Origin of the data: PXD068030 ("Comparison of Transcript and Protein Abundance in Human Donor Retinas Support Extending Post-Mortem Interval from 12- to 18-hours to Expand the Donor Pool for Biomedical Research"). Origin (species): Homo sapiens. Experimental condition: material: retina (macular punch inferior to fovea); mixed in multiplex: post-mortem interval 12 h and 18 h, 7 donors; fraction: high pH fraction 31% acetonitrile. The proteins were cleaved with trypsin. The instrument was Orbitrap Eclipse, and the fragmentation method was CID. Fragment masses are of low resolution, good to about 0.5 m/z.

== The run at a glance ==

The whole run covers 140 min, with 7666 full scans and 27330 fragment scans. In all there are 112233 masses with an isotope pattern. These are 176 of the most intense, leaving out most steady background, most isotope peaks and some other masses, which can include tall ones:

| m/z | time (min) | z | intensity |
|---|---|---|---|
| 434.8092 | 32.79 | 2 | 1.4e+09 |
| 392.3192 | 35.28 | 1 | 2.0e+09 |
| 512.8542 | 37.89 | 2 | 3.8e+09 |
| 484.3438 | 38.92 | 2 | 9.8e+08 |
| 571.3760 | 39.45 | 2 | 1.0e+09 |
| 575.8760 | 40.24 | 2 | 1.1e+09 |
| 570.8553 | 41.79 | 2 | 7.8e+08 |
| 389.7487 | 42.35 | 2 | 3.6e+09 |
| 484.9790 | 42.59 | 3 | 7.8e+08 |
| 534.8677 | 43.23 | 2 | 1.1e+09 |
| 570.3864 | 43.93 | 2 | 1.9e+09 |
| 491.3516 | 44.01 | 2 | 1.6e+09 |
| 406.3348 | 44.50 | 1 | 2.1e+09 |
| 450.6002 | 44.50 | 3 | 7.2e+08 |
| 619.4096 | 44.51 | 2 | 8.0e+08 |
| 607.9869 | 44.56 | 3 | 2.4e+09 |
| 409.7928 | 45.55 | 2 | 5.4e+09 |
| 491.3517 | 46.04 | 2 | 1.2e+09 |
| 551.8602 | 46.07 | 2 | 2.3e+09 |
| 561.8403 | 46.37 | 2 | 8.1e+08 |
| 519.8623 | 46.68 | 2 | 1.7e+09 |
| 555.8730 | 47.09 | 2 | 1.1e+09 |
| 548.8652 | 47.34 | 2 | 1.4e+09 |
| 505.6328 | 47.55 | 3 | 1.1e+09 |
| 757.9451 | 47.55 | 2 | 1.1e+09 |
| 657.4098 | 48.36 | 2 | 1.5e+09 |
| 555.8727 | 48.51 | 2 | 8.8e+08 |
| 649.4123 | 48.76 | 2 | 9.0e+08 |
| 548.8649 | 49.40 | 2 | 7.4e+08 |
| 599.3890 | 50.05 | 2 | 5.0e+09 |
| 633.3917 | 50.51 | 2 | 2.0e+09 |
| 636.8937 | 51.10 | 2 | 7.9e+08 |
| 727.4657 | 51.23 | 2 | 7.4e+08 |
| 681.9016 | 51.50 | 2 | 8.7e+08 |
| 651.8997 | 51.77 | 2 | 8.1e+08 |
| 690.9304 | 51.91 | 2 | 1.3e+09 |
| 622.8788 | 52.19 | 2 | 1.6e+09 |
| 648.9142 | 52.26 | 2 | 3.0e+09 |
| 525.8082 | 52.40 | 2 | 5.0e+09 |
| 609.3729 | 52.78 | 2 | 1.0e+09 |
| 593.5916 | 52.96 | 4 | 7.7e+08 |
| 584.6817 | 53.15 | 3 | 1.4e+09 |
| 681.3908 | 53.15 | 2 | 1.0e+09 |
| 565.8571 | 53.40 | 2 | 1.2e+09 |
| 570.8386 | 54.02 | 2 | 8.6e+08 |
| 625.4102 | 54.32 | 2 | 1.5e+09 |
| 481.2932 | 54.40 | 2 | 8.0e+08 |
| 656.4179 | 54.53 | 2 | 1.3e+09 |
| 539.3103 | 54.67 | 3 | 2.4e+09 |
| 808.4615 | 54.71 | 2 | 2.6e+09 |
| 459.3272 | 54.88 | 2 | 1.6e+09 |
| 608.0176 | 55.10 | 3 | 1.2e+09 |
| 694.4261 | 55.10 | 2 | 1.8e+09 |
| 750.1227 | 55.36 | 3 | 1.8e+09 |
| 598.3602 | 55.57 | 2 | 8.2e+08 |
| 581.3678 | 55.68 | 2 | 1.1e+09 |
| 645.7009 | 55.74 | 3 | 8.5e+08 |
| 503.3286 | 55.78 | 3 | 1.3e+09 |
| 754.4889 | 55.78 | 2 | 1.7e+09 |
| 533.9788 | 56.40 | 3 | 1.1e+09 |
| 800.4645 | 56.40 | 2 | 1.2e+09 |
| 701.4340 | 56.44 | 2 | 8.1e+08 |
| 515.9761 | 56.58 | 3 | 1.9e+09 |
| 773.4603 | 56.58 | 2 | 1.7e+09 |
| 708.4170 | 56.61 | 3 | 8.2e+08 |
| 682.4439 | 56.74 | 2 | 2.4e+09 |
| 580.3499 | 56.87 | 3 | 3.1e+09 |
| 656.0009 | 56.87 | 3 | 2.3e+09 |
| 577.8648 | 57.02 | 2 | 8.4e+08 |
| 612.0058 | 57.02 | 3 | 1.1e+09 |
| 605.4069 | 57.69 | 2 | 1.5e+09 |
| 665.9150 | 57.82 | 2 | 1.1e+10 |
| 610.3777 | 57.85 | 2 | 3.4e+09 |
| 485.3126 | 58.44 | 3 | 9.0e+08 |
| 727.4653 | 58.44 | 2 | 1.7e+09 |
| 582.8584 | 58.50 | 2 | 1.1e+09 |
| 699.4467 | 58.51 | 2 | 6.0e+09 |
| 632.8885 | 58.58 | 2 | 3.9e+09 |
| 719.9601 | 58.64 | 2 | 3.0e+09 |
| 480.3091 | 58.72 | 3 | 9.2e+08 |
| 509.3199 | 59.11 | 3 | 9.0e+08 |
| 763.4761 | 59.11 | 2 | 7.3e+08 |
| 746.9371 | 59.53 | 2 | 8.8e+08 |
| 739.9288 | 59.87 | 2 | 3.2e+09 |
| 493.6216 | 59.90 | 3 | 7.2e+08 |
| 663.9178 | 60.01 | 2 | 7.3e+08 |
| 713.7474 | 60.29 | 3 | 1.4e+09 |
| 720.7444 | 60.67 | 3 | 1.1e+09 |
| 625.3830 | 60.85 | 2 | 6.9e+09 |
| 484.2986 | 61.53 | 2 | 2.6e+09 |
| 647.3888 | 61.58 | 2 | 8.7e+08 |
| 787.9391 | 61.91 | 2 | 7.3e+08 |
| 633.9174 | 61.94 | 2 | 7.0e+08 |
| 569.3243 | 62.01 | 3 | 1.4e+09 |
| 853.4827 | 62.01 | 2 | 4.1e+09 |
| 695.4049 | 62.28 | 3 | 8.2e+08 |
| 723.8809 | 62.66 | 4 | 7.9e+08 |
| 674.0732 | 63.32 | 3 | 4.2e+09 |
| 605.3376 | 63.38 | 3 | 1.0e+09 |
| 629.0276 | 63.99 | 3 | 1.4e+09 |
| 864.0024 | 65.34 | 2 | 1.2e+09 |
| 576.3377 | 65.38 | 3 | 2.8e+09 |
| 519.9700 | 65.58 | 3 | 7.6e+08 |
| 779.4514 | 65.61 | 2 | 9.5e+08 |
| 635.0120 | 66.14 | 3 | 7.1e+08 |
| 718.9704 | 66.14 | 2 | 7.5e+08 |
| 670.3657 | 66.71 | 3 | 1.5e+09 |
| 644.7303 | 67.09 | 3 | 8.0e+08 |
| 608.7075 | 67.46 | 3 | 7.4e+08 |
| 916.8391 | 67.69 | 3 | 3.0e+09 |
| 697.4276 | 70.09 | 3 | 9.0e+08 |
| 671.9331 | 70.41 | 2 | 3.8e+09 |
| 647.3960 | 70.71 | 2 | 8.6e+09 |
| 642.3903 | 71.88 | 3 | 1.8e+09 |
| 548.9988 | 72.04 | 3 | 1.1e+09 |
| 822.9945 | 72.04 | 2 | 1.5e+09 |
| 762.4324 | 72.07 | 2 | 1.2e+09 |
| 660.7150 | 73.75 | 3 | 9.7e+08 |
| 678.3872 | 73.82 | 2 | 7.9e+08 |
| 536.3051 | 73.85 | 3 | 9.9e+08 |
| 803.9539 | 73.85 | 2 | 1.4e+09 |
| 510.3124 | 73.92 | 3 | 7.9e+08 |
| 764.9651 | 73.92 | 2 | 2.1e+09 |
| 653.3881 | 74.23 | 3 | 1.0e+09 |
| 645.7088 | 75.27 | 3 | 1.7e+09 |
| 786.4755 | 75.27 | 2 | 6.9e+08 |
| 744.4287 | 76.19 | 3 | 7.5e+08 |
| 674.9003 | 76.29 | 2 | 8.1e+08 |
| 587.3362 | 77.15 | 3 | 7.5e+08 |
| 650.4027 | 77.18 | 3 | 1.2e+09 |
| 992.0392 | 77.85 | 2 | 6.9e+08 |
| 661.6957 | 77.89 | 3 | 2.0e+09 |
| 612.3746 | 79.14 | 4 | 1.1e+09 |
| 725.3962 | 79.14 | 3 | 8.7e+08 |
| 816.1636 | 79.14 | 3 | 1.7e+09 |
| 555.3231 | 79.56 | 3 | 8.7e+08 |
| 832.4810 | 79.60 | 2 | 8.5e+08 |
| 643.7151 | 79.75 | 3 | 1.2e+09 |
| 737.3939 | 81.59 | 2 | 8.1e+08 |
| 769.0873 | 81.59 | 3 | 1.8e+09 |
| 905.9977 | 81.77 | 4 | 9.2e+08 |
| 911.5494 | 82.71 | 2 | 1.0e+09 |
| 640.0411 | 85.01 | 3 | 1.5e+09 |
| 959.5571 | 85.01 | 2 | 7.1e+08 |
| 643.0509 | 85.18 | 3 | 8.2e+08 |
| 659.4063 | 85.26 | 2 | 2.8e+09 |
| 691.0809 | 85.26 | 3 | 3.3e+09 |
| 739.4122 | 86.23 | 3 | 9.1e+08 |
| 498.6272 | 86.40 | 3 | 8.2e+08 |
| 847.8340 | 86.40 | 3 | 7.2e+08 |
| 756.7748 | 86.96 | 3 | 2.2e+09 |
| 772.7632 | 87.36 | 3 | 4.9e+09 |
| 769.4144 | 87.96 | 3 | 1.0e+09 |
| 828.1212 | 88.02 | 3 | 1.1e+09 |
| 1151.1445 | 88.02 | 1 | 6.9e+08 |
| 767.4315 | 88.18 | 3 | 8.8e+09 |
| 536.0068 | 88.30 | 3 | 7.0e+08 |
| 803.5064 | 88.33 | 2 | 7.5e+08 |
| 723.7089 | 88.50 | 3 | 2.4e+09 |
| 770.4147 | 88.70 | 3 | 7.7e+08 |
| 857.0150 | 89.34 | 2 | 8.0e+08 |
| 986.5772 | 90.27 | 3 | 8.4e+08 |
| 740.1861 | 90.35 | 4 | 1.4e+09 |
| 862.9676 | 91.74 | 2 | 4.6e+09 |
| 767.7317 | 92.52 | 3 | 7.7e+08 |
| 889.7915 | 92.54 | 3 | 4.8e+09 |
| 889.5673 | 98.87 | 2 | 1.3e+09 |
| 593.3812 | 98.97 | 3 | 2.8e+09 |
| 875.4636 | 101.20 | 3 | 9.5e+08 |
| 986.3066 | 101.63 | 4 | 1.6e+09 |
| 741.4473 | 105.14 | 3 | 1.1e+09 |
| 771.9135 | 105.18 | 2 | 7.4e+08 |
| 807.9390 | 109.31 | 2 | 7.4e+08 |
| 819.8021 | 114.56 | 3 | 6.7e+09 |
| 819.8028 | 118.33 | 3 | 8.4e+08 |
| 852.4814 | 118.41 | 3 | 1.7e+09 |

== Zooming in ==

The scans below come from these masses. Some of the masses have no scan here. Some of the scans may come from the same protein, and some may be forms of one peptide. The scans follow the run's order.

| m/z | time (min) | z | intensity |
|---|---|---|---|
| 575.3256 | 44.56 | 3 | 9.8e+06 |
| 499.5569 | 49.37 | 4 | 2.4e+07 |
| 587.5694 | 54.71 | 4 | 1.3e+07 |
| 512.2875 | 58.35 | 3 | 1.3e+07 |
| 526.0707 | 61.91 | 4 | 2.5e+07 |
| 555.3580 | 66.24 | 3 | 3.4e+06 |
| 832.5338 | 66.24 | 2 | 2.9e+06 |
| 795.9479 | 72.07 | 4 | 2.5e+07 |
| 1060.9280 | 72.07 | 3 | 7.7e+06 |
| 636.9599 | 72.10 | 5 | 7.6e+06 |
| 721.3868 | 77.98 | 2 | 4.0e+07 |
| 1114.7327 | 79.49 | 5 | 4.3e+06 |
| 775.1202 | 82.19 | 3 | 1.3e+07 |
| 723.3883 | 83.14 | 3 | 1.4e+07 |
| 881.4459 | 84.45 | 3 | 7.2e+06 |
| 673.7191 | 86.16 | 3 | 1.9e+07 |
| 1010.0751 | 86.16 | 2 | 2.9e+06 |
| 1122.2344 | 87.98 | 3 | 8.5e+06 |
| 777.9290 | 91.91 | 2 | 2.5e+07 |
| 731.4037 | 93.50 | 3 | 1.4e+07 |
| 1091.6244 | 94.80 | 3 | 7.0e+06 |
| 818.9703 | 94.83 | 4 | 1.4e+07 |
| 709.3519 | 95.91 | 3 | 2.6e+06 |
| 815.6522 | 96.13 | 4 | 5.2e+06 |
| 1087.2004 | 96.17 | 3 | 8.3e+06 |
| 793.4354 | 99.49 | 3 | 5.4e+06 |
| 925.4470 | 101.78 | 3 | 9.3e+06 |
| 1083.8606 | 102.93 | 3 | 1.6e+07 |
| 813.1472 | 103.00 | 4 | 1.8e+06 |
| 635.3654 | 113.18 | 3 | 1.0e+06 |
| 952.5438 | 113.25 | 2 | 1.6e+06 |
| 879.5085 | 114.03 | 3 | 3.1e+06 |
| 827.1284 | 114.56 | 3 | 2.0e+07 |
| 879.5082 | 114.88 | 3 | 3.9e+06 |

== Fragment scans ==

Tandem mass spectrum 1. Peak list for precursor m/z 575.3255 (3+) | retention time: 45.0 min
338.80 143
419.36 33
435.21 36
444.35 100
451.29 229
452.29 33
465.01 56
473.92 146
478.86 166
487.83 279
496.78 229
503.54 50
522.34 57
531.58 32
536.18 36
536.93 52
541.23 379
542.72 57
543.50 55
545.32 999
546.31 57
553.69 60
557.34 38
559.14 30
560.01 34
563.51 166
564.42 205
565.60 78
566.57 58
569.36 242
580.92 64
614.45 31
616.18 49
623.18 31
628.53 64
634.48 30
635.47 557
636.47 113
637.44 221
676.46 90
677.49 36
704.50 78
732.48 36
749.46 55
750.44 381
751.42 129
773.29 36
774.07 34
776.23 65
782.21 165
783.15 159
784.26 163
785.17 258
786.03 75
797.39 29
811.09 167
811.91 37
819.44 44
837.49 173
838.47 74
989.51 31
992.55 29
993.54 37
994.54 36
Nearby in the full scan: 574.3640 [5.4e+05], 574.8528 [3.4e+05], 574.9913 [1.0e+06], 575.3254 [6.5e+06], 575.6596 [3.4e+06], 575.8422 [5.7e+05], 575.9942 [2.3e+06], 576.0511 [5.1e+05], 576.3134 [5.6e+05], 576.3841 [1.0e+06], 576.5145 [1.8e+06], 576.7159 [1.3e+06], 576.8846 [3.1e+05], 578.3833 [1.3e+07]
Candidates: {"(tmtpro)-PFSNSHN(deam)ALK(tmtpro)": 0.98}
Source protein: Creatine kinase B-type (CKB, P12277)
Marked peaks: y3 = 635.47, y4 or b4 = 750.44, y6++ or b6++ = 487.83, precursor-H2O+++ = 569.36, y1 = 451.29, b9++ = 637.44, y2 = 564.42, b5 = 837.49, b6-H2O++ or y6-H2O++ = 478.86, y5++ = 444.35, y2 13C = 565.60, b5 13C = 838.47, b8++ = 580.92, b5-H2O = 819.44, y1 13C = 452.29

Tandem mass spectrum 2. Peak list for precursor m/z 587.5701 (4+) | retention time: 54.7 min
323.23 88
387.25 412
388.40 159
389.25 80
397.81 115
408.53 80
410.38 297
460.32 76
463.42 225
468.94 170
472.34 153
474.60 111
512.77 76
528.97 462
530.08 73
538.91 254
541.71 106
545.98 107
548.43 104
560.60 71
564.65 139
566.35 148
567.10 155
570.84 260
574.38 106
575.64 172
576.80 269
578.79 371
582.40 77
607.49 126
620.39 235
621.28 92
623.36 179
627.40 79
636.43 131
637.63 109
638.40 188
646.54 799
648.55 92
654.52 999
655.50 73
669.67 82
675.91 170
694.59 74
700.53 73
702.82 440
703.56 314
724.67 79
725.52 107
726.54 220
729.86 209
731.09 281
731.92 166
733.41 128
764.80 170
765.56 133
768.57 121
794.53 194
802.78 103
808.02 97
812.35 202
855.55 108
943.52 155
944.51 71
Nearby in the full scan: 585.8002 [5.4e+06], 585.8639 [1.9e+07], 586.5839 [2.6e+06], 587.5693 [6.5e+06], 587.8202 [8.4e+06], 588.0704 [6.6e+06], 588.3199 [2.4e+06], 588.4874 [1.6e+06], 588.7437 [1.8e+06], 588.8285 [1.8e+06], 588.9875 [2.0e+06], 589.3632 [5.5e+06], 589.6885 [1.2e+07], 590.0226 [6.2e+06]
Candidates: {"(tmtpro)-YGISSMIQSQEK(tmtpro)PDR": 0.99}
Source protein: Aspartate--tRNA ligase, cytoplasmic (DARS1, P14868)
Marked peaks: y8++ = 646.54, b7++ = 528.97, y9++ = 702.82, y3 = 387.25, b3-H2O = 620.39, b5 or y11++ = 812.35, b5-H2O = 794.53, b3 = 638.40, b11++ = 764.80, b6 = 943.52, b9++ = 636.43, y10++ = 768.57, y12++ = 855.55, b4 = 725.52, b3-H2O 13C = 621.28, y7++ = 582.40, y10+++ = 512.77, b10++ = 700.53, b6 13C = 944.51

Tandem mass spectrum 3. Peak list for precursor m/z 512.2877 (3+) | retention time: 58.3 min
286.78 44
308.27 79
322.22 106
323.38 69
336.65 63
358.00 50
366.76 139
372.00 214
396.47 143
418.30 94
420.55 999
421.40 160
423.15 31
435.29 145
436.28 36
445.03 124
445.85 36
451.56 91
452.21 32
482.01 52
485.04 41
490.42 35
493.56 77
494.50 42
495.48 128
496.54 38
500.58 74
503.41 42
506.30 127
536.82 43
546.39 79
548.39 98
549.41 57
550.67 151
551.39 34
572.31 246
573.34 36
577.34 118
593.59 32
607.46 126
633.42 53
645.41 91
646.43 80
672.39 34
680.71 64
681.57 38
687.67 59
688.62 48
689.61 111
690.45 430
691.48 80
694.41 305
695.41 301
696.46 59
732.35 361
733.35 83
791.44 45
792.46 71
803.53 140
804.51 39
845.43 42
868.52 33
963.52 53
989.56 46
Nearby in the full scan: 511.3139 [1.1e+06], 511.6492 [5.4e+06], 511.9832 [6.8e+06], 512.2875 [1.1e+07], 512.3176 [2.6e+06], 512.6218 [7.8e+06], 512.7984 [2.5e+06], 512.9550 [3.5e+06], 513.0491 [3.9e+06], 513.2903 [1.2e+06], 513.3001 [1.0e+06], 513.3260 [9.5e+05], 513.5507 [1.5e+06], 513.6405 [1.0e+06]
Candidates: {"(tmtpro)-LQSGIC(cam)HLFR": 0.99}
Source protein: Aspartate--tRNA ligase, cytoplasmic (DARS1, P14868)
Marked peaks: b4 = 690.45, y5 = 732.35, y4 = 572.31, y3 = 435.29, b5 = 803.53, y5++ = 366.76, y8++ = 495.48, precursor-H2O+++ = 506.30, b8++ = 607.46, y2 = 322.22, b1 = 418.30, y7++ = 451.56, y5 13C = 733.35, b4 13C = 691.48, b2 = 546.39, b3 = 633.42, b6 = 963.52, y8 = 989.56, y6 = 845.43, b5 13C = 804.51, y3 13C = 436.28, y4 13C = 573.34

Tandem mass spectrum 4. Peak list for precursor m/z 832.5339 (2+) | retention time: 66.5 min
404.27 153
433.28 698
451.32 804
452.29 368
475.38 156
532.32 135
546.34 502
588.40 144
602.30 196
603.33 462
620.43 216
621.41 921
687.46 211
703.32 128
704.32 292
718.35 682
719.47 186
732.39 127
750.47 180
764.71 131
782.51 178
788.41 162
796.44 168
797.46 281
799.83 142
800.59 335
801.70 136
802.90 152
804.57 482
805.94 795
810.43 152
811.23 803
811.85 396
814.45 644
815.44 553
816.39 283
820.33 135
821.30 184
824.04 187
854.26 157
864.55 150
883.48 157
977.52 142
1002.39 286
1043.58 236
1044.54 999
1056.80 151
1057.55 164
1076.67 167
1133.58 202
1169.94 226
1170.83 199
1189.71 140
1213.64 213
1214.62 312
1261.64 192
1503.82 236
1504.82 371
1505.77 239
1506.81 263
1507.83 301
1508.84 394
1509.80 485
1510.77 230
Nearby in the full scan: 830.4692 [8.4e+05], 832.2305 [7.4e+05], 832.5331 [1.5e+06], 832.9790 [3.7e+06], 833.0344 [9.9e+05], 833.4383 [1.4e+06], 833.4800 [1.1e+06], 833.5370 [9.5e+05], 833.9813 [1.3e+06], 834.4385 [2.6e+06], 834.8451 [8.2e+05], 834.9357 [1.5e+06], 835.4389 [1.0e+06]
Candidates: {"(tmtpro)-AVIVLNEGIK(tmtpro)": 0.99}
Source protein: Carboxypeptidase D (CPD, O75976)
Marked peaks: y3 = 621.41, y1 = 451.32, y2-H2O = 546.34, y3-H2O = 603.33, b5 = 800.59, b7 = 1043.58, b9 = 1213.64, b4 = 687.46, y4 = 750.47, b5-H2O = 782.51, y7 = 1076.67, b2 = 475.38, y5 = 864.55, b3 = 588.40, y6 = 977.52, y8 = 1189.71, b5 13C = 801.70, y4-H2O = 732.39

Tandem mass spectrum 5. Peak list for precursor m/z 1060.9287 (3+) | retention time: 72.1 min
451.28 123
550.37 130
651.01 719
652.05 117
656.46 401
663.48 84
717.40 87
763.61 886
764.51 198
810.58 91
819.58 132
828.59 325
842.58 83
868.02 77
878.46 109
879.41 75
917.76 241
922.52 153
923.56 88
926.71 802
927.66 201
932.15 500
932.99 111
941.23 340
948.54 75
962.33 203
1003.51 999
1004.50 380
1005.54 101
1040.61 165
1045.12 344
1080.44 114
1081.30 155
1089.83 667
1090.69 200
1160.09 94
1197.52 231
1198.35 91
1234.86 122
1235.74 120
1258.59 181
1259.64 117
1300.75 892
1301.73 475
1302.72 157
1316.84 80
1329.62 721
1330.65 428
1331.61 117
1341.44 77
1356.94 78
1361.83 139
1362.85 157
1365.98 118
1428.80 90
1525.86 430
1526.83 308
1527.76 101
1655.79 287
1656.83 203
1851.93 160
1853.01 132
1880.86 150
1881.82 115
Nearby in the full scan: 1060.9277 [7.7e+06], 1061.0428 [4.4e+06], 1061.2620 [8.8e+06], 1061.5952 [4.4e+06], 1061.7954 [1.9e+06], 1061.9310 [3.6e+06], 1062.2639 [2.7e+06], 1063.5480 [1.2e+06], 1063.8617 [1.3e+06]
Candidates: {"(tmtpro)-GAAAAATGQPGTAPAGTPGAPPLAGMAIVK(tmtpro)": 0.90}
Source protein: Transcription intermediary factor 1-beta (TRIM28, Q13263)
Marked peaks: b9 = 1003.51, y10 = 1300.75, y13++ = 763.61, y17++ = 926.71, b13 = 1329.62, y10++ = 651.01, y21++ = 1089.83, b20-H2O++ = 932.15, y10 13C = 1301.73, y13 = 1525.86, b13 13C = 1330.65, b9 13C = 1004.50, b20++ = 941.23, b17++ = 828.59, y13 13C = 1526.83, b17 = 1655.79, b17 13C = 1656.83, y18++ = 962.33, b12 = 1258.59, y17 = 1851.93, y6 = 922.52, b20 = 1880.86, b17-H2O++ = 819.58, y17 13C = 1853.01, y2 = 550.37, y1 = 451.28, b29++ or y28-H2O++ = 1365.98, b20 13C = 1881.82, y16++ = 878.46, y12 = 1428.80, y6 13C = 923.56, b6 = 717.40, y3 = 663.48, y15++ = 842.58, b29-H2O++ = 1356.94, b18-H2O++ = 868.02

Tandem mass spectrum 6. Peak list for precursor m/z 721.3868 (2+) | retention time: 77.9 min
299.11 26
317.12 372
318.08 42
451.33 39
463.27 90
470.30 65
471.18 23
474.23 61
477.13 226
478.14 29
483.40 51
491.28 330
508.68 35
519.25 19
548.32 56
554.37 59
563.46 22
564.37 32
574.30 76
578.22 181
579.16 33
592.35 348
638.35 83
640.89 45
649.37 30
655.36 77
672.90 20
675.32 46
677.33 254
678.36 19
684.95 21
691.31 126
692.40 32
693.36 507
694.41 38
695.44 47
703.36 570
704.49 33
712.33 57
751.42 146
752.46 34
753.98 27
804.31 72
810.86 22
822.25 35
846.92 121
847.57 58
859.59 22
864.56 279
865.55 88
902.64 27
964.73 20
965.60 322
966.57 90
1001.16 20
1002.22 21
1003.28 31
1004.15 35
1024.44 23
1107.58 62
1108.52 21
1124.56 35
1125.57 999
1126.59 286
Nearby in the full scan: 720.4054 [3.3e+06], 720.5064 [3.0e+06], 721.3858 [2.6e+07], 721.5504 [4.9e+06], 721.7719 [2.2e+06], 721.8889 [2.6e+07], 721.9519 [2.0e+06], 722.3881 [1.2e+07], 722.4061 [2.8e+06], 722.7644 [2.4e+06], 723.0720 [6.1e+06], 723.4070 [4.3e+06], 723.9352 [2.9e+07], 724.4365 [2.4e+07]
Candidates: {"(tmtpro)-LGYILTC(cam)PSN": 0.99}
Source protein: Creatine kinase B-type (CKB, P12277) (or a close relative)
Marked peaks: b7 = 1125.57, y3 = 317.12, b6 = 965.60, b7 13C = 1126.59, b5 = 864.56, y4 = 477.13, y5 = 578.22, b4 = 751.42, y6 = 691.31, b6 13C = 966.57, b5 13C = 865.55, b3 = 638.35, y7 = 804.31, b7-H2O = 1107.58, precursor-H2O++ = 712.33, b4 13C = 752.46, y5 13C = 579.16, y6 13C = 692.40, y4 13C = 478.14, y3-H2O = 299.11, y9 = 1024.44, b7-H2O 13C = 1108.52

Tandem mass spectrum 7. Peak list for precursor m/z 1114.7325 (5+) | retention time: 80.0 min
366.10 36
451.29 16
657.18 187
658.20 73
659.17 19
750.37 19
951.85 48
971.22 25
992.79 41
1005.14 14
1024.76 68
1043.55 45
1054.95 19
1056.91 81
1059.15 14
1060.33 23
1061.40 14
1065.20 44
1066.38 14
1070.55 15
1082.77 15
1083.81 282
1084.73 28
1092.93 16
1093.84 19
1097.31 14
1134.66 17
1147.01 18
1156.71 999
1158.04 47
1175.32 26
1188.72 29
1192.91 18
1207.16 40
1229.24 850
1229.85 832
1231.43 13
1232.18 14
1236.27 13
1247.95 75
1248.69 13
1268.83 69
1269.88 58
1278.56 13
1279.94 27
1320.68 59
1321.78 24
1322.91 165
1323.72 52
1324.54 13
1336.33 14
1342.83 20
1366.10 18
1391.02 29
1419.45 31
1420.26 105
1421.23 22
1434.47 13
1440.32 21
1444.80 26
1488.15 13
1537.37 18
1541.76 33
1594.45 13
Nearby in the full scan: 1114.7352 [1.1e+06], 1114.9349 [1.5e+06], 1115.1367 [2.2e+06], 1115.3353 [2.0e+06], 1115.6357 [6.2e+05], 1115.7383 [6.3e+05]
Candidates: unknown

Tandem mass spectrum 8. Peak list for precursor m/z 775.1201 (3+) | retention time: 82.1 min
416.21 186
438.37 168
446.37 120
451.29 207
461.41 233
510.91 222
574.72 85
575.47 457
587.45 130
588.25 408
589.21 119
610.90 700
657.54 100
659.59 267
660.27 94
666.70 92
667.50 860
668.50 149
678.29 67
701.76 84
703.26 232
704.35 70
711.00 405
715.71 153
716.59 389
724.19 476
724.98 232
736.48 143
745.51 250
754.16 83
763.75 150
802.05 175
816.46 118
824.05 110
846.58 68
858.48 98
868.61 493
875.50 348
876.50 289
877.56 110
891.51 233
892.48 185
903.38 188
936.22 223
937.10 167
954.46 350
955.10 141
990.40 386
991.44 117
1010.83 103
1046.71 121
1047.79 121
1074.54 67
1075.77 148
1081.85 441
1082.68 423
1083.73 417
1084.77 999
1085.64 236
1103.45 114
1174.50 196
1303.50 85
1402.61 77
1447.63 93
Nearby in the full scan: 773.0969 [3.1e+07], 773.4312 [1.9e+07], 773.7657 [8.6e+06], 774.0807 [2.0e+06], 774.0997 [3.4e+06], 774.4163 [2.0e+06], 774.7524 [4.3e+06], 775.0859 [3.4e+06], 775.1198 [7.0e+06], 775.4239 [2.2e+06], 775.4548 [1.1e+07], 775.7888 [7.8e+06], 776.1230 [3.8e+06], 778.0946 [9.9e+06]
Candidates: {"(tmtpro)-K(tmtpro)LAVEALSSLDGDLAGR": 0.99}
Source protein: Creatine kinase B-type (CKB, P12277)
Marked peaks: b7++ = 667.50, b6++ = 610.90, b11++ = 868.61, b5++ = 575.47, y6 = 588.25, b8++ = 711.00, y10 = 990.40, b13++ = 954.46, b9-H2O++ = 745.51, b3++ = 461.41, y7 = 703.26, b4++ = 510.91, y12 = 1174.50, y9 = 903.38, y4 = 416.21, b10-H2O++ = 802.05, b15++ = 1046.71, y6 13C = 589.21, y8 = 816.46, y10 13C = 991.44, y11 = 1103.45, y13 = 1303.50, y14++ or b8-H2O++ = 701.76, y14 = 1402.61, y7 13C = 704.35

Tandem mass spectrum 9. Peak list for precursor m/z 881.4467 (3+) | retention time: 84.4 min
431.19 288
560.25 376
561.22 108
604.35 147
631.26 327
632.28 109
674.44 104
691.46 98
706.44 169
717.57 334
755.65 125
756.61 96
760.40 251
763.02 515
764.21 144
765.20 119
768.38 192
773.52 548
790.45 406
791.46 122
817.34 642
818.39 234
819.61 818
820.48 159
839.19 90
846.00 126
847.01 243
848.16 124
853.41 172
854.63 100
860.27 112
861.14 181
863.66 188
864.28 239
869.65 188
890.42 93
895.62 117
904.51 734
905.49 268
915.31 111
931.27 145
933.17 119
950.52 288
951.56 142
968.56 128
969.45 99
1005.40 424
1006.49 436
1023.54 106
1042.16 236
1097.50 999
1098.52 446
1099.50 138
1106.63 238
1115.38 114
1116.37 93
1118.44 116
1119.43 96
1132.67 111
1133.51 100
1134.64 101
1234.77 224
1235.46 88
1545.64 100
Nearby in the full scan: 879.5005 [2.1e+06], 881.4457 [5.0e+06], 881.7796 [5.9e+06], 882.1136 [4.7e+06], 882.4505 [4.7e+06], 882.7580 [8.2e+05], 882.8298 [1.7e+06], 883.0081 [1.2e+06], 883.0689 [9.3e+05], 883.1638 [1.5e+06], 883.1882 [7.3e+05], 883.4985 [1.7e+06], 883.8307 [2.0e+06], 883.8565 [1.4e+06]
Candidates: {"(tmtpro)-SVLSVC(cam)FPGC(cam)LLTSGEAEQQR": 0.99}
Source protein: Guanine nucleotide-binding protein subunit alpha-13 (GNA13, Q14344)
Marked peaks: b7 or b18-H2O++ = 1097.50, b12++ = 819.61, y8 or b14-H2O++ = 904.51, y7 = 817.34, y14++ = 773.52, b11++ = 763.02, b16++ = 1006.49, y9 = 1005.40, b5 = 790.45, y4 = 560.25, y5 = 631.26, y3 = 431.19, b6 = 950.52, y6 = 760.40, y15++ = 847.01, b18++ = 1106.63, b17++ = 1042.16, y7 13C = 818.39, b20++ = 1234.77, b13-H2O++ = 861.14, b10++ = 706.44, b3 = 604.35, b6 13C = 951.56, b5 13C = 791.46, b15-H2O++ = 933.17, y10 = 1118.44, y5 13C = 632.28, y4 13C = 561.22, y14 = 1545.64, b4 = 691.46, y10 13C = 1119.43

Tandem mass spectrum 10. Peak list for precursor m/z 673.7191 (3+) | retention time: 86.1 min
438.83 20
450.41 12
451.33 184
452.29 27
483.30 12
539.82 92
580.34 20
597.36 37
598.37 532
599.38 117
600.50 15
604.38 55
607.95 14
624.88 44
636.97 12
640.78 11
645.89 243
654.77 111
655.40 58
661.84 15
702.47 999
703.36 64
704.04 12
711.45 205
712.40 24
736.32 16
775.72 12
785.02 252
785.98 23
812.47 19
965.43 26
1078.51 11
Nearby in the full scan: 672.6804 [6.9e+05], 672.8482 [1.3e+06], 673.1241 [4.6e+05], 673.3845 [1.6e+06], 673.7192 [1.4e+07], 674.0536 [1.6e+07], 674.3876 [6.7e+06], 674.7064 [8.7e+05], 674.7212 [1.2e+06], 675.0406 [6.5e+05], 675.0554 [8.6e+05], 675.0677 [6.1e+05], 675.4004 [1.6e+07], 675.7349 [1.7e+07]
Candidates: {"(tmtpro)-C(cam)TGLTQIETLFK(tmtpro)": 0.99}
Source protein: Creatine kinase B-type (CKB, P12277)
Marked peaks: b10-H2O++ = 702.47, y2 = 598.37, b11++ = 785.02, b9-H2O++ = 645.89, y3 = 711.45, y1 = 451.33, y2 13C = 599.38, b9++ = 654.77, b7++ = 539.82, b8++ = 604.38, y1 13C = 452.29, b6 = 965.43, y3 13C = 712.40, y2-H2O = 580.34, y4 = 812.47, b4 = 736.32, b7 = 1078.51

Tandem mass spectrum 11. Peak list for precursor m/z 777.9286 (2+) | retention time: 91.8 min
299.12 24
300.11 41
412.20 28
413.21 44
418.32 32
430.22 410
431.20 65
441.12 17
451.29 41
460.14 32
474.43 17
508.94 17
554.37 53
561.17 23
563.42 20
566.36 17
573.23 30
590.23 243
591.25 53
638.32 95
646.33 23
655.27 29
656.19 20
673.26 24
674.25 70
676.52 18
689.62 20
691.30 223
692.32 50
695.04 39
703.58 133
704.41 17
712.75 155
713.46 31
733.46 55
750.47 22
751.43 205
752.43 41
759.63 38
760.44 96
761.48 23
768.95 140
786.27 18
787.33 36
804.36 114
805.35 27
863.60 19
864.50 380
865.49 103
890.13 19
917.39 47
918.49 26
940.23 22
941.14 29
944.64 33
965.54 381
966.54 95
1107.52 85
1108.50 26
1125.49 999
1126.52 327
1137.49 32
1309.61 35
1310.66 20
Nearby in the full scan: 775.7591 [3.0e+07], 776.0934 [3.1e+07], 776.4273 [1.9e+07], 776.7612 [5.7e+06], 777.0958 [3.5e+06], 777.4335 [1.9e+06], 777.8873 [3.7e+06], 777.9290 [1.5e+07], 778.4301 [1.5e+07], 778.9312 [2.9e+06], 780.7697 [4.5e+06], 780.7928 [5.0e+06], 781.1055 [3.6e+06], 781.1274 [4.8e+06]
Relative to scan 6, this peptide measures about 113.08 Da heavier. Shared peaks include that scan's b3, b4, b5, b6 and b7. Moved by the same mass: scan 6's y3 to 430.22 (y4 here), y4 to 590.23 (y5 here), y5 to 691.30 (y6 here), y6 to 804.36 (y7 here), y7 to 917.39 (y8 here).
Candidates: {"(tmtpro)-LGYILTC(cam)PSNL": 0.99}
Source protein: Creatine kinase B-type (CKB, P12277) (or a close relative)
Marked peaks: b7 = 1125.49, y4 = 430.22, b6 = 965.54, b5 = 864.50, b7 13C = 1126.52, y5 = 590.23, y6 = 691.30, b4 = 751.43, precursor-H2O++ = 768.95, y7 = 804.36, b5 13C = 865.49, b3 = 638.32, b6 13C = 966.54, b7-H2O = 1107.52, y6-NH3 = 674.25, y4 13C = 431.20, b4-H2O = 733.46, y5 13C = 591.25, y6 13C = 692.32, y8 = 917.39, y4-NH3 = 413.21, b4 13C = 752.43, y7-NH3 = 787.33, b9 = 1309.61, b1 = 418.32, y10 = 1137.49, y5-NH3 = 573.23, y4-H2O = 412.20, y7 13C = 805.35, b7-H2O 13C = 1108.50, y8 13C = 918.49, y6-H2O = 673.26, b9 13C = 1310.66

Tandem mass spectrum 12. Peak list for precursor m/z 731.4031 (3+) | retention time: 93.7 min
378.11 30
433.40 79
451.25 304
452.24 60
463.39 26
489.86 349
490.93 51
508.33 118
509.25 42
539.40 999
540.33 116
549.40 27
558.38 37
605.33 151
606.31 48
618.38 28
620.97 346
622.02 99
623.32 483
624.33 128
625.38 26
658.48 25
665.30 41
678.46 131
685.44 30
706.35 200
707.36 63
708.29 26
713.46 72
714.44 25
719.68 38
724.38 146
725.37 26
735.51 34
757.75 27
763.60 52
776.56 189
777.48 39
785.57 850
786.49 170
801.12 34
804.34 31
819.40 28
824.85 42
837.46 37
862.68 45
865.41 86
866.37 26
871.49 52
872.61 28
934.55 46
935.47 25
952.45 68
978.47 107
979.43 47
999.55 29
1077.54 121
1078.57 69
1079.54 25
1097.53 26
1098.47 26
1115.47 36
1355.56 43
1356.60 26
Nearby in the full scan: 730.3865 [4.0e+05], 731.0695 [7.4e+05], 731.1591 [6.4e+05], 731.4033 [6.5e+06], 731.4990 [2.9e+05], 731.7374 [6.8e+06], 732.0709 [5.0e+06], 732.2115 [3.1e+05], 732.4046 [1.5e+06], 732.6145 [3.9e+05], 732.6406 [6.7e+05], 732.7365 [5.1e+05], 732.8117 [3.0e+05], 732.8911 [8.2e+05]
Candidates: {"(tmtpro)-GAMGIMLVYDITN(deam)GK(tmtpro)": 0.90}
Source protein: Ras-related protein Rab-10 (RAB10, P61026)
Marked peaks: b8++ = 539.40, b12++ = 785.57, y3 = 623.32, b7++ = 489.86, b9++ = 620.97, y1 = 451.25, y4-H2O or a5 = 706.35, b12-H2O++ = 776.56, y3-H2O = 605.33, y4 = 724.38, b10++ = 678.46, y3 13C = 624.33, b8 = 1077.54, y2 = 508.33, b7 = 978.47, b6 = 865.41, b8 13C = 1078.57, y6 = 952.45, y1 13C = 452.24, b7 13C = 979.43, y6-H2O = 934.55, b10 = 1355.56, y2 13C = 509.25, y7++ = 558.38, y5 = 837.46, y7 = 1115.47, y5-H2O = 819.40, b6 13C = 866.37, y7-NH3 = 1098.47, b10 13C = 1356.60, y4 13C = 725.37, y7-H2O = 1097.53

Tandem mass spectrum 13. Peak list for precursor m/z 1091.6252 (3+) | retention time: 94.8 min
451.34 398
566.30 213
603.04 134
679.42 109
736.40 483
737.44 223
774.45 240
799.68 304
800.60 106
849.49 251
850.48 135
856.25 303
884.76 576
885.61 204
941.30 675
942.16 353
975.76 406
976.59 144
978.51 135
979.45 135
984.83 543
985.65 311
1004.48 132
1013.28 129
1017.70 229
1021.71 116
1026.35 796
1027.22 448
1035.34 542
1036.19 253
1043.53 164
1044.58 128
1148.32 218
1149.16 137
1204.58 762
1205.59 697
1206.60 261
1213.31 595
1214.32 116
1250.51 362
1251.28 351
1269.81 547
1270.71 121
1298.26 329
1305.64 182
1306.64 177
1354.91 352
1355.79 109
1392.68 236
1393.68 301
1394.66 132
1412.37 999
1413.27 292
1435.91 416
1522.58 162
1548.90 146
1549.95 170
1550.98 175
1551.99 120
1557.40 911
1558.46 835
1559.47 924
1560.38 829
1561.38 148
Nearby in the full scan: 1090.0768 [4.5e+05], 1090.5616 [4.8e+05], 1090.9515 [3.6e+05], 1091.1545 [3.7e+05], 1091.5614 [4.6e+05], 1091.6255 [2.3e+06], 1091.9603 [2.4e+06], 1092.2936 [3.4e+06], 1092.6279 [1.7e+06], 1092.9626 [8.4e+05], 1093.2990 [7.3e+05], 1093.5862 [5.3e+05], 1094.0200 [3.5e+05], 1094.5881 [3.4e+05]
Candidates: {"(tmtpro)-VIQELRPTLNELGISTPEELGLDK(tmtpro)": 0.99}
Source protein: Cytochrome c oxidase subunit 5A, mitochondrial (COX5A, P20674)
Marked peaks: y8 = 1204.58, y8 13C = 1205.59, b14++ = 941.30, b13++ = 884.76, b15++ = 984.83, b16++ = 1035.34, y4 = 736.40, y1 = 451.34, y20++ = 1250.51, b9 = 1354.91, b11++ = 799.68, b12++ = 856.25, y5 = 849.49, b4 = 774.45, y10 = 1392.68, y4 13C = 737.44, b18++ = 1148.32, y2 = 566.30, y9 = 1305.64, y9 13C = 1306.64, b6 = 1043.53, y6 = 978.51, y5 13C = 850.48, y8++ = 603.04, b6 13C = 1044.58, b9 13C = 1355.79, y3 = 679.42

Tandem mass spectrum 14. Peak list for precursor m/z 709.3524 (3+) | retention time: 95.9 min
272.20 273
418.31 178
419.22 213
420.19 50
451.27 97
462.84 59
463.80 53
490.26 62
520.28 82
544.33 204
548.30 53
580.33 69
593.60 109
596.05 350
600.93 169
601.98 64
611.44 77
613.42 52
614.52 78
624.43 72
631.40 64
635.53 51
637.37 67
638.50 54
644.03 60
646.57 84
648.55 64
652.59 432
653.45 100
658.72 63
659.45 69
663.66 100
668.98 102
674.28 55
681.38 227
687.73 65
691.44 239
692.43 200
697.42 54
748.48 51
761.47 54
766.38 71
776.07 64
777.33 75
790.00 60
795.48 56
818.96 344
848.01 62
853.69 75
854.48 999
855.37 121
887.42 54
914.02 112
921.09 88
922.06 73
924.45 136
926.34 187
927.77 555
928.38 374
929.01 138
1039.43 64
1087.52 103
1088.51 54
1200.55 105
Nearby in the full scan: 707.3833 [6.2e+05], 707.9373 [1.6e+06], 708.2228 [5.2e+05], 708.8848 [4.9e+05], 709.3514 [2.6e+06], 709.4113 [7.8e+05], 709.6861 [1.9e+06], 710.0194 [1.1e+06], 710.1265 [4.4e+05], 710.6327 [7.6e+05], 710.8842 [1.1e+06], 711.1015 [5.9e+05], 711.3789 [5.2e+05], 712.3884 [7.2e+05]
Candidates: {"(tmtpro)-IPFDFYLC(cam)EM(ox)AFPR": 0.99}
Source protein: Interleukin enhancer-binding factor 2 (ILF2, Q12905)
Marked peaks: b11++ = 854.48, b12++ = 927.77, b10++ = 818.96, y2 = 272.20, y3 = 419.22, b6++ = 544.33, y7 = 926.34, b1 = 418.31, b7++ = 600.93, b5 = 924.45, b7 = 1200.55, b6 = 1087.52, y8++ = 520.28, b4 = 777.33, y6 = 766.38, y5 = 637.37, y8 = 1039.43, y4 = 490.26, b6 13C = 1088.51, y3 13C = 420.19

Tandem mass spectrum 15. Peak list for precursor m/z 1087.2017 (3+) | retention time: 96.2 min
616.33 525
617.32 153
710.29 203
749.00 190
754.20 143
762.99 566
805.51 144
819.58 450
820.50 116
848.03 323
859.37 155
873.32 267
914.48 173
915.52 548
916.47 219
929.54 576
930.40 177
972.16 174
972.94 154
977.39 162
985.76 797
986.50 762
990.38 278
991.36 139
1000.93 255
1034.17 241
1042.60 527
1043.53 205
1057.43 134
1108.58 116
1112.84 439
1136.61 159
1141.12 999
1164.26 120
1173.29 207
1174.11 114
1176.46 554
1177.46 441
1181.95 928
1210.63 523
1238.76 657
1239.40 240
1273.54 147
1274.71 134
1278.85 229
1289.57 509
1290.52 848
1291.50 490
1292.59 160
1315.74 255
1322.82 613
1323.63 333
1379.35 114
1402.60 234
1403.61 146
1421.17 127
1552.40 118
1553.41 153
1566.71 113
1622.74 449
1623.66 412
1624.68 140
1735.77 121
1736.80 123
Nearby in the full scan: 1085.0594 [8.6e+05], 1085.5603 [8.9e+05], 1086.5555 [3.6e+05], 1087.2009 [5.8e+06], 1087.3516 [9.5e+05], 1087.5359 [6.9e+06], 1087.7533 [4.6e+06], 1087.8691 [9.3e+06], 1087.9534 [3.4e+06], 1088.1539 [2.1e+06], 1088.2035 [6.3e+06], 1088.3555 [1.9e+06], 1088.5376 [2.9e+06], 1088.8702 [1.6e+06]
Candidates: {"(tmtpro)-DYEFMWNPHLGYILTC(cam)PSN(deam)LGTGLR": 0.98}
Source protein: Creatine kinase B-type (CKB, P12277)
Marked peaks: b7 = 1290.52, y18++ or b13++ = 985.76, b19++ = 1322.82, b12++ = 929.54, b9++ = 762.99, y11 or b6 = 1176.46, y9 = 915.52, y19++ or b14++ = 1042.60, y6 = 616.33, y12 = 1289.57, b7 13C = 1291.50, b10++ = 819.58, y15 = 1622.74, y15 13C = 1623.66, b11++ = 848.03, b5 = 990.38, y13 = 1402.60, y9 13C = 916.47, b16++ = 1173.29, b4 = 859.37, y6 13C = 617.32, b7-NH3 = 1273.54, y13 13C = 1403.61, b5 13C = 991.36, y10-H2O = 1057.43, y24++ = 1421.17, y16 13C = 1736.80, y16 = 1735.77, b20++ = 1379.35

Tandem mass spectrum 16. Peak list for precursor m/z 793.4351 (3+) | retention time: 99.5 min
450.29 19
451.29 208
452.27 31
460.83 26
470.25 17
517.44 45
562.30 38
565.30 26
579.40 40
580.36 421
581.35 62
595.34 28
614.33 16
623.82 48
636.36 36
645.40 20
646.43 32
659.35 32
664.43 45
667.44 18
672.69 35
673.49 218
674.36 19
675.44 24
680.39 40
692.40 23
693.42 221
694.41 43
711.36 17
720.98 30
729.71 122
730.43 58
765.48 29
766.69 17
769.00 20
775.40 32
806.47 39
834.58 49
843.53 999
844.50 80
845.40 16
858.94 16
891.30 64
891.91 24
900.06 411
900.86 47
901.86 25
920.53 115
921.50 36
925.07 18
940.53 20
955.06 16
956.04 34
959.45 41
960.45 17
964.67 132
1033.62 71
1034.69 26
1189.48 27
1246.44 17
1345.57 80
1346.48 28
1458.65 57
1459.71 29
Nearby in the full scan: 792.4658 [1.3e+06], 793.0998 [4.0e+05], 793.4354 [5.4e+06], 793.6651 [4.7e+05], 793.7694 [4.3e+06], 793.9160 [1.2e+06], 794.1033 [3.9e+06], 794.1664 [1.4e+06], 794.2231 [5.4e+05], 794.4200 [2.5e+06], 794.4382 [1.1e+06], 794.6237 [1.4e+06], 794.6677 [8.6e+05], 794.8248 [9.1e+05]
Candidates: {"(tmtpro)-LFAC(cam)YN(deam)DGVINLLEK(tmtpro)": 0.95}
Source protein: Clathrin coat assembly protein AP180 (SNAP91, O60641)
Marked peaks: b12++ = 843.53, y2 = 580.36, b13++ = 900.06, y3 = 693.42, b9++ = 673.49, y1 = 451.29, b14++ = 964.67, b10++ = 729.71, y5 = 920.53, b9 = 1345.57, y6 = 1033.62, y2 13C = 581.35, b10 = 1458.65, b8++ = 623.82, b9-H2O++ = 664.43, y6++ = 517.44, y3 13C = 694.41, b5 = 959.45, y4 = 806.47, y2-H2O = 562.30, b3 = 636.36, y5 13C = 921.50, y1 13C = 452.27, b10 13C = 1459.71, b9 13C = 1346.48, b7 = 1189.48, b2 = 565.30, y5++ = 460.83, y6 13C = 1034.69, y3-H2O = 675.44, b5 13C = 960.45, b8 = 1246.44

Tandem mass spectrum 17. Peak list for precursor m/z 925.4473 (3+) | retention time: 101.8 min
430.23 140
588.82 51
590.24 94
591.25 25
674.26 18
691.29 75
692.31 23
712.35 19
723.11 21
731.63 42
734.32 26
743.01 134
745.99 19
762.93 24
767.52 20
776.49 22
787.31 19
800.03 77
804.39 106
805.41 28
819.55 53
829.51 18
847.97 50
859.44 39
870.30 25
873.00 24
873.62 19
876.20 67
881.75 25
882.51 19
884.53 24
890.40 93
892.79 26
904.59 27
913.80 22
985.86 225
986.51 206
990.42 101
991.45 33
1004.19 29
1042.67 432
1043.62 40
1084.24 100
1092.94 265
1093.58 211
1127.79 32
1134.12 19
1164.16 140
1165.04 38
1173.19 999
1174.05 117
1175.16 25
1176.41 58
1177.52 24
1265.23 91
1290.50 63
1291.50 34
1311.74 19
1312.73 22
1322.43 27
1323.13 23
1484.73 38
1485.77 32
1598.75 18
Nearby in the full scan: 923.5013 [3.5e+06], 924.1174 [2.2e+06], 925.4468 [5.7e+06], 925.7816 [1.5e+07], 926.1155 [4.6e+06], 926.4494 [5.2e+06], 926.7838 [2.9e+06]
Relative to scan 11, the neutral mass is about 1219.48 Da heavier. The peaks in common include that scan's y4, y5, y6 and y7.
Candidates: {"(tmtpro)-DYEFMWNPHLGYILTC(cam)PSNL": 0.99}
Source protein: Creatine kinase B-type (CKB, P12277)
Marked peaks: b16++ = 1173.19, b14++ = 1042.67, b15++ = 1092.94, b13++ = 985.86, b16-H2O++ = 1164.16, y4 = 430.23, y13++ = 743.01, y7 = 804.39, b5 = 990.42, b15-H2O++ = 1084.24, y5 = 590.24, b18++ = 1265.23, y14++ = 800.03, y6 = 691.29, b7 = 1290.50, b6 = 1176.41, b10++ = 819.55, b11++ = 847.97, b4 = 859.44, y13 = 1484.73, b7 13C = 1291.50, b5 13C = 991.45, y13 13C = 1485.77, y7 13C = 805.41, y5 13C = 591.25, b6 13C = 1177.52, b9++ = 762.93, y6 13C = 692.31, b3 = 712.35, y14 = 1598.75

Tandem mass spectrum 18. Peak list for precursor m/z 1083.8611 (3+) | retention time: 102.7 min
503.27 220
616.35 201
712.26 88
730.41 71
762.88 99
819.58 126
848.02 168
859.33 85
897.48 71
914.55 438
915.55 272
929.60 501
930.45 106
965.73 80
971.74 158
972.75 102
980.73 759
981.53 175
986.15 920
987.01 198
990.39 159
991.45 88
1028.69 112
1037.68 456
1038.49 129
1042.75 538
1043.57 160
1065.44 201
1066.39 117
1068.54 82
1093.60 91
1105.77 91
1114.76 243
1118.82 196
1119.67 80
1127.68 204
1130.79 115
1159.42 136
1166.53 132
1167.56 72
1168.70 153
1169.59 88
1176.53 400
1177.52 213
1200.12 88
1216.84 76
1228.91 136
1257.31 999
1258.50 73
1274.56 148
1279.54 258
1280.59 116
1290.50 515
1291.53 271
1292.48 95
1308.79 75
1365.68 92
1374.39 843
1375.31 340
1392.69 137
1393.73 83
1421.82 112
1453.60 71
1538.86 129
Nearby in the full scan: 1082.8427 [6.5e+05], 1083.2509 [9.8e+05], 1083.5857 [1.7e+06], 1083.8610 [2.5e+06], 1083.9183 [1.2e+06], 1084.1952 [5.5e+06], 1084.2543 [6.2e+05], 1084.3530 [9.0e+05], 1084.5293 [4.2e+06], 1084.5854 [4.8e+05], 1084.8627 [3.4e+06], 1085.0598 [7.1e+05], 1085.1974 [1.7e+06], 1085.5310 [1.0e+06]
Against scan 15, the neutral mass is about 10.02 Da lighter. Shared peaks include that scan's b4, b5, b7, b9++, b10++, b11++, b12++ and y6. Moved by the same mass, divided by the ion's charge: that scan's b16++ to 1168.70, b20++ to 1374.39, y12 to 1279.54, y13 to 1392.69.
Candidates: {"(tmtpro)-DYEFMWNPHLGYILTC(triox)PSNLGTGLR": 0.90}
Source protein: Creatine kinase B-type (CKB, P12277)
Marked peaks: b13++ = 986.15, b20++ = 1374.39, y18++ = 980.73, b14++ = 1042.75, b7 = 1290.50, b12++ = 929.60, y19++ = 1037.68, y9 = 914.55, b6 = 1176.53, y9 13C = 915.55, b7 13C = 1291.53, y12 = 1279.54, y5 = 503.27, b6 13C = 1177.52, y10 = 1065.44, y6 = 616.35, b11++ = 848.02, b5 = 990.39, b16++ = 1168.70, y13 = 1392.69, y11 = 1166.53, b10++ = 819.58, y10 13C = 1066.39, y12 13C = 1280.59, y20++ = 1130.79, b9++ = 762.88, b5 13C = 991.45, b3 = 712.26, b4 = 859.33, y13 13C = 1393.73, b17++ = 1216.84, b19-H2O++ = 1308.79, y11 13C = 1167.56, b22++ = 1453.60, y9-NH3 = 897.48, y7 = 730.41

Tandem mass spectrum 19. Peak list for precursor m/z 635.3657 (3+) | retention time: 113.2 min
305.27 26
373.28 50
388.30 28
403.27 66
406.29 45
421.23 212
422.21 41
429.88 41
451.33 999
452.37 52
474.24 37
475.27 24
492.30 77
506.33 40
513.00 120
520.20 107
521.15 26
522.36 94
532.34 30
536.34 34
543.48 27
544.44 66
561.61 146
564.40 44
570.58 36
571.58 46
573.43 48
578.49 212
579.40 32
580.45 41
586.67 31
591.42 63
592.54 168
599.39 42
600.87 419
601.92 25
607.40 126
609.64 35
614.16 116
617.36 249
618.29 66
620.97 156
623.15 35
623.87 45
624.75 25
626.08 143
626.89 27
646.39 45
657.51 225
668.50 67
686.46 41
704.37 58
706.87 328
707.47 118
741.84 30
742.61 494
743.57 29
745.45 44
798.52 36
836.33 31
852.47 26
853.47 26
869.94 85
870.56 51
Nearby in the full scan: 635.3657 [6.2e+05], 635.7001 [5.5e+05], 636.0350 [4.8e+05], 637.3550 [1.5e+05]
Candidates: {"(tmtpro)-INNVIDNLIVAPGTF": 0.90}
Source protein: Interleukin enhancer-binding factor 2 (ILF2, Q12905)
Marked peaks: b11++ = 742.61, b8++ = 600.87, b10++ = 706.87, b9++ = 657.51, y4 = 421.23, b14++ = 869.94, y5 = 492.30, y6 = 591.42, y7 = 704.37, b3 = 646.39, b4 = 745.45, y4 13C = 422.21, b2 = 532.34

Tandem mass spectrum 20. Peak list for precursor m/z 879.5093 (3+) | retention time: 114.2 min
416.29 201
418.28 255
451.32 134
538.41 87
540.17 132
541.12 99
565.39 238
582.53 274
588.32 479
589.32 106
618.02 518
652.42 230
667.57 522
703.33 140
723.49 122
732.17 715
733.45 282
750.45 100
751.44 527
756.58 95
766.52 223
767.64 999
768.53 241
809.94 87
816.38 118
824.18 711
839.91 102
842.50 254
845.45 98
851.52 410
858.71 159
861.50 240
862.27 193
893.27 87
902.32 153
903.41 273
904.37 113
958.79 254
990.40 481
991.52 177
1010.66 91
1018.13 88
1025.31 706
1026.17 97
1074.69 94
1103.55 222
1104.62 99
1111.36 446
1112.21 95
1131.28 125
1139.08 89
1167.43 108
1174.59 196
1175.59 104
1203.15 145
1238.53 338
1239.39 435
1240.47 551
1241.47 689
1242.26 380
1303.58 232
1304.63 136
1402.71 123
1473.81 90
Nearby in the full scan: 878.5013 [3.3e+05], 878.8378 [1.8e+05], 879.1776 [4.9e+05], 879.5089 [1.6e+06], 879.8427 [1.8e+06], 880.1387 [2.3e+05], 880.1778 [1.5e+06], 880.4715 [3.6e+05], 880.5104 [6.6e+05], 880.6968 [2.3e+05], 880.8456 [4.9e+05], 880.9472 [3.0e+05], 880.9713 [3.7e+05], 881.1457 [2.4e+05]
Against scan 8, the neutral mass is about 313.17 Da heavier. Shared peaks include scan 8's y7, y8, y9, y10, y11, y12, y13 and y14. Moved by the same mass, divided by the ion's charge: that scan's b3++ to 618.02 (b6++ here), b4++ to 667.57 (b7++ here), b5++ to 732.17 (b8++ here), b6++ to 767.64 (b9++ here), b7++ to 824.18 (b10++ here).
Candidates: {"(tmtpro)-AIEK(tmtpro)LAVEALSSLDGDLAGR": 0.99}
Source protein: Creatine kinase B-type (CKB, P12277)
Marked peaks: b9++ = 767.64, b8++ = 732.17, b10++ = 824.18, b14++ = 1025.31, b7++ = 667.57, b6++ = 618.02, y10 = 990.40, y6 = 588.32, b16++ = 1111.36, b5++ = 582.53, y9 = 903.41, y13 = 1303.58, y13++ = 652.42, y11 = 1103.55, y4 = 416.29, y12 = 1174.59, y10 13C = 991.52, b11-H2O++ = 858.71, b18++ = 1203.15, y7 = 703.33, y13 13C = 1304.63, y19++ = 1131.28, y14 = 1402.71, y8 = 816.38, y9 13C = 904.37, y6 13C = 589.32, y12 13C = 1175.59, y11 13C = 1104.62, y18++ = 1074.69, y15 = 1473.81

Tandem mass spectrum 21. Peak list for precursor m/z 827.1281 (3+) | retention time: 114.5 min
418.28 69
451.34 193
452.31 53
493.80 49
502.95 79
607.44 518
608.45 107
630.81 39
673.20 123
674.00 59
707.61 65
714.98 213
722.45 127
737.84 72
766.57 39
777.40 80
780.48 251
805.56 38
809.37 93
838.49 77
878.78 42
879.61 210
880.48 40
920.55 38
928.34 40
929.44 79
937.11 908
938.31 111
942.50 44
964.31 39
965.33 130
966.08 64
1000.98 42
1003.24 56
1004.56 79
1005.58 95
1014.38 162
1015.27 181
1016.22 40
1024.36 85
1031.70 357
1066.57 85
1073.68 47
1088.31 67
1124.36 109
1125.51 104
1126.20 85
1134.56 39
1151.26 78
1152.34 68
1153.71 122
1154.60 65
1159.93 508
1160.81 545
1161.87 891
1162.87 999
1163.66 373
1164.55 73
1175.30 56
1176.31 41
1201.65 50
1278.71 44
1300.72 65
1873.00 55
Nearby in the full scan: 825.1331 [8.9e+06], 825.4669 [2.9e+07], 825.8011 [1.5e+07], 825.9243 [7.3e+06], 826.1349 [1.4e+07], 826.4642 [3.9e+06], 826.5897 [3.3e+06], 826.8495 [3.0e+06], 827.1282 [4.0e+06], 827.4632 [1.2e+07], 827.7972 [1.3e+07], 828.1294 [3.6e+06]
Candidates: {"(tmtpro)-LGFSEVELVQMVVDGVK(tmtpro) with a sodium ion in place of a proton (+21.982 Da); the site is not settled": 0.90}
Source protein: Creatine kinase B-type (CKB, P12277)
Marked peaks: b14++ = 937.11, y3 = 607.44, y16++ = 1031.70, y1 = 451.34, b16++ = 1015.27, b15++ = 965.33, y3 13C = 608.45, b7 = 1066.57, y14++ = 929.44, b5 = 838.49, b1 = 418.28, y10++ = 707.61, y9 = 1300.72, y15++ = 1003.24, b14 = 1873.00, y1 13C = 452.31, y8 = 1201.65, y7 = 1073.68, b9 = 1278.71, y6 = 942.50

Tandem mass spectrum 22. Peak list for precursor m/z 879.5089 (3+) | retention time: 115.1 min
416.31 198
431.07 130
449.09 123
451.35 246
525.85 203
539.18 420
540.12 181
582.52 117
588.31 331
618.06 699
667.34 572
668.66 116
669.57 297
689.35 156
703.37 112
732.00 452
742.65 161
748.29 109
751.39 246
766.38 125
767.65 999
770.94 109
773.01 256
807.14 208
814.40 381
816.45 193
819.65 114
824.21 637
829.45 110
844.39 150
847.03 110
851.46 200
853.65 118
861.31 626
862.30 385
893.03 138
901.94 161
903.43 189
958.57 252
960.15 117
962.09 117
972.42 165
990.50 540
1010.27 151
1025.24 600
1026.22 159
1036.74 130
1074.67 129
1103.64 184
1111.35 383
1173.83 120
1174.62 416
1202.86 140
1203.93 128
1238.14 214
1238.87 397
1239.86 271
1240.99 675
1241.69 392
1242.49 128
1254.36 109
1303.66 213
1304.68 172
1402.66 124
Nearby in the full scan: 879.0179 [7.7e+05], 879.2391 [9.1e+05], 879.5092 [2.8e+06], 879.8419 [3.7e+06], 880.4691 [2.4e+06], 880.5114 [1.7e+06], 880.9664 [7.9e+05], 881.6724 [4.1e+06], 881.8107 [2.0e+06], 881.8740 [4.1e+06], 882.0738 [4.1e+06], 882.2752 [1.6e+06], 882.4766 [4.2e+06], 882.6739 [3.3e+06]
Same precursor as scan 20. The peaks in common include that scan's y8, y9, y10, y11, y12, y13, y14 and y18++.
Candidates: {"(tmtpro)-AIEK(tmtpro)LAVEALSSLDGDLAGR": 0.99}
Source protein: Creatine kinase B-type (CKB, P12277)
Marked peaks: b9++ = 767.65, b6++ = 618.06, b10++ = 824.21, b14++ = 1025.24, b7++ = 667.34, y10 = 990.50, b8++ = 732.00, y12 = 1174.62, b16++ = 1111.35, y6 = 588.31, b13-H2O++ = 958.57, y13 = 1303.66, b4++ = 525.85, y4 = 416.31, y8 = 816.45, y9 = 903.43, y11 = 1103.64, y13 13C = 1304.68, y17++ = 1010.27, y18++ = 1074.67, y14 = 1402.66, b5++ = 582.52, y7 = 703.37

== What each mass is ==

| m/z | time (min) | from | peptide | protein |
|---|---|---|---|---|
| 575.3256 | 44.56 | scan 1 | (tmtpro)-PFSNSHN(deam)ALK(tmtpro) | CKB |
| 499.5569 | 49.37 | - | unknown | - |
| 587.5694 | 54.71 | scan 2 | (tmtpro)-YGISSMIQSQEK(tmtpro)PDR | DARS1 |
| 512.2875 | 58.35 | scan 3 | (tmtpro)-LQSGIC(cam)HLFR | DARS1 |
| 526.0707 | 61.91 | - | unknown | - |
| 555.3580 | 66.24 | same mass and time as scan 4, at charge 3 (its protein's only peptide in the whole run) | (tmtpro)-AVIVLNEGIK(tmtpro) | CPD (rests on one peptide) |
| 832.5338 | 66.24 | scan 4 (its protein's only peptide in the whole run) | (tmtpro)-AVIVLNEGIK(tmtpro) | CPD (rests on one peptide) |
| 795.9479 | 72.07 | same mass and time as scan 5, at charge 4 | (tmtpro)-GAAAAATGQPGTAPAGTPGAPPLAGMAIVK(tmtpro) | TRIM28 |
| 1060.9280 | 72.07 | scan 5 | (tmtpro)-GAAAAATGQPGTAPAGTPGAPPLAGMAIVK(tmtpro) | TRIM28 |
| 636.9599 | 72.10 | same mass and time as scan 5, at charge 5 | (tmtpro)-GAAAAATGQPGTAPAGTPGAPPLAGMAIVK(tmtpro) | TRIM28 |
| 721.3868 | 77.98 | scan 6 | (tmtpro)-LGYILTC(cam)PSN | CKB (or a close relative) |
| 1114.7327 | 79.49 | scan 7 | unknown | - |
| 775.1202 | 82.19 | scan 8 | (tmtpro)-K(tmtpro)LAVEALSSLDGDLAGR | CKB |
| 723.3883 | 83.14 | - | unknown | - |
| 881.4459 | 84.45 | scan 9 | (tmtpro)-SVLSVC(cam)FPGC(cam)LLTSGEAEQQR | GNA13 |
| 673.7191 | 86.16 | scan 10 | (tmtpro)-C(cam)TGLTQIETLFK(tmtpro) | CKB |
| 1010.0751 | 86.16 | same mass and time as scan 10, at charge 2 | (tmtpro)-C(cam)TGLTQIETLFK(tmtpro) | CKB |
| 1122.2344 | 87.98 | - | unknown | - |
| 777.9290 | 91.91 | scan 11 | (tmtpro)-LGYILTC(cam)PSNL | CKB (or a close relative) |
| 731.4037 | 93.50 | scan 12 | (tmtpro)-GAMGIMLVYDITN(deam)GK(tmtpro) | RAB10 |
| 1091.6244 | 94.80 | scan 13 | (tmtpro)-VIQELRPTLNELGISTPEELGLDK(tmtpro) | COX5A |
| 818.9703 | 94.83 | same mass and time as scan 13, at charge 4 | (tmtpro)-VIQELRPTLNELGISTPEELGLDK(tmtpro) | COX5A |
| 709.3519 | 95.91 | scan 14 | (tmtpro)-IPFDFYLC(cam)EM(ox)AFPR | ILF2 |
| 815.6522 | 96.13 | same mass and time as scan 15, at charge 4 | (tmtpro)-DYEFMWNPHLGYILTC(cam)PSN(deam)LGTGLR | CKB |
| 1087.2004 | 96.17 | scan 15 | (tmtpro)-DYEFMWNPHLGYILTC(cam)PSN(deam)LGTGLR | CKB |
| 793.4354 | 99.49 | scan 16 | (tmtpro)-LFAC(cam)YN(deam)DGVINLLEK(tmtpro) | SNAP91 |
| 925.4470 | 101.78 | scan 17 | (tmtpro)-DYEFMWNPHLGYILTC(cam)PSNL | CKB |
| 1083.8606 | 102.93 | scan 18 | (tmtpro)-DYEFMWNPHLGYILTC(triox)PSNLGTGLR | CKB |
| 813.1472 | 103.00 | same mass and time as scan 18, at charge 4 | (tmtpro)-DYEFMWNPHLGYILTC(triox)PSNLGTGLR | CKB |
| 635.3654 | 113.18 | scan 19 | (tmtpro)-INNVIDNLIVAPGTF | ILF2 |
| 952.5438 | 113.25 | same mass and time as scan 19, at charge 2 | (tmtpro)-INNVIDNLIVAPGTF | ILF2 |
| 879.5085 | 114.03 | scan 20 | (tmtpro)-AIEK(tmtpro)LAVEALSSLDGDLAGR | CKB |
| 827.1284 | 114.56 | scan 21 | (tmtpro)-LGFSEVELVQMVVDGVK(tmtpro) and a sodium ion in place of a proton (+21.982 Da), position not fixed by the fragments | CKB |
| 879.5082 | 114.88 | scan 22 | (tmtpro)-AIEK(tmtpro)LAVEALSSLDGDLAGR | CKB |

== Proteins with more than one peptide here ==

- Scans 1, 6, 8, 10, 11, 15, 17, 18, 20, 21 and 22: 9 peptides of Creatine kinase B-type (CKB, P12277). These scans cover residues 2-11, 153-172, 254-265, 268-292 and 342-358 of its 381 residues. 2 of the peptides could also come from a close relative.
- Scans 2 and 3: 2 peptides of Aspartate--tRNA ligase, cytoplasmic (DARS1, P14868). These scans cover residues 29-43 and 198-207 of its 501 residues.
- Scans 14 and 19: 2 peptides of Interleukin enhancer-binding factor 2 (ILF2, Q12905). These scans cover residues 30-43 and 81-95 of its 390 residues.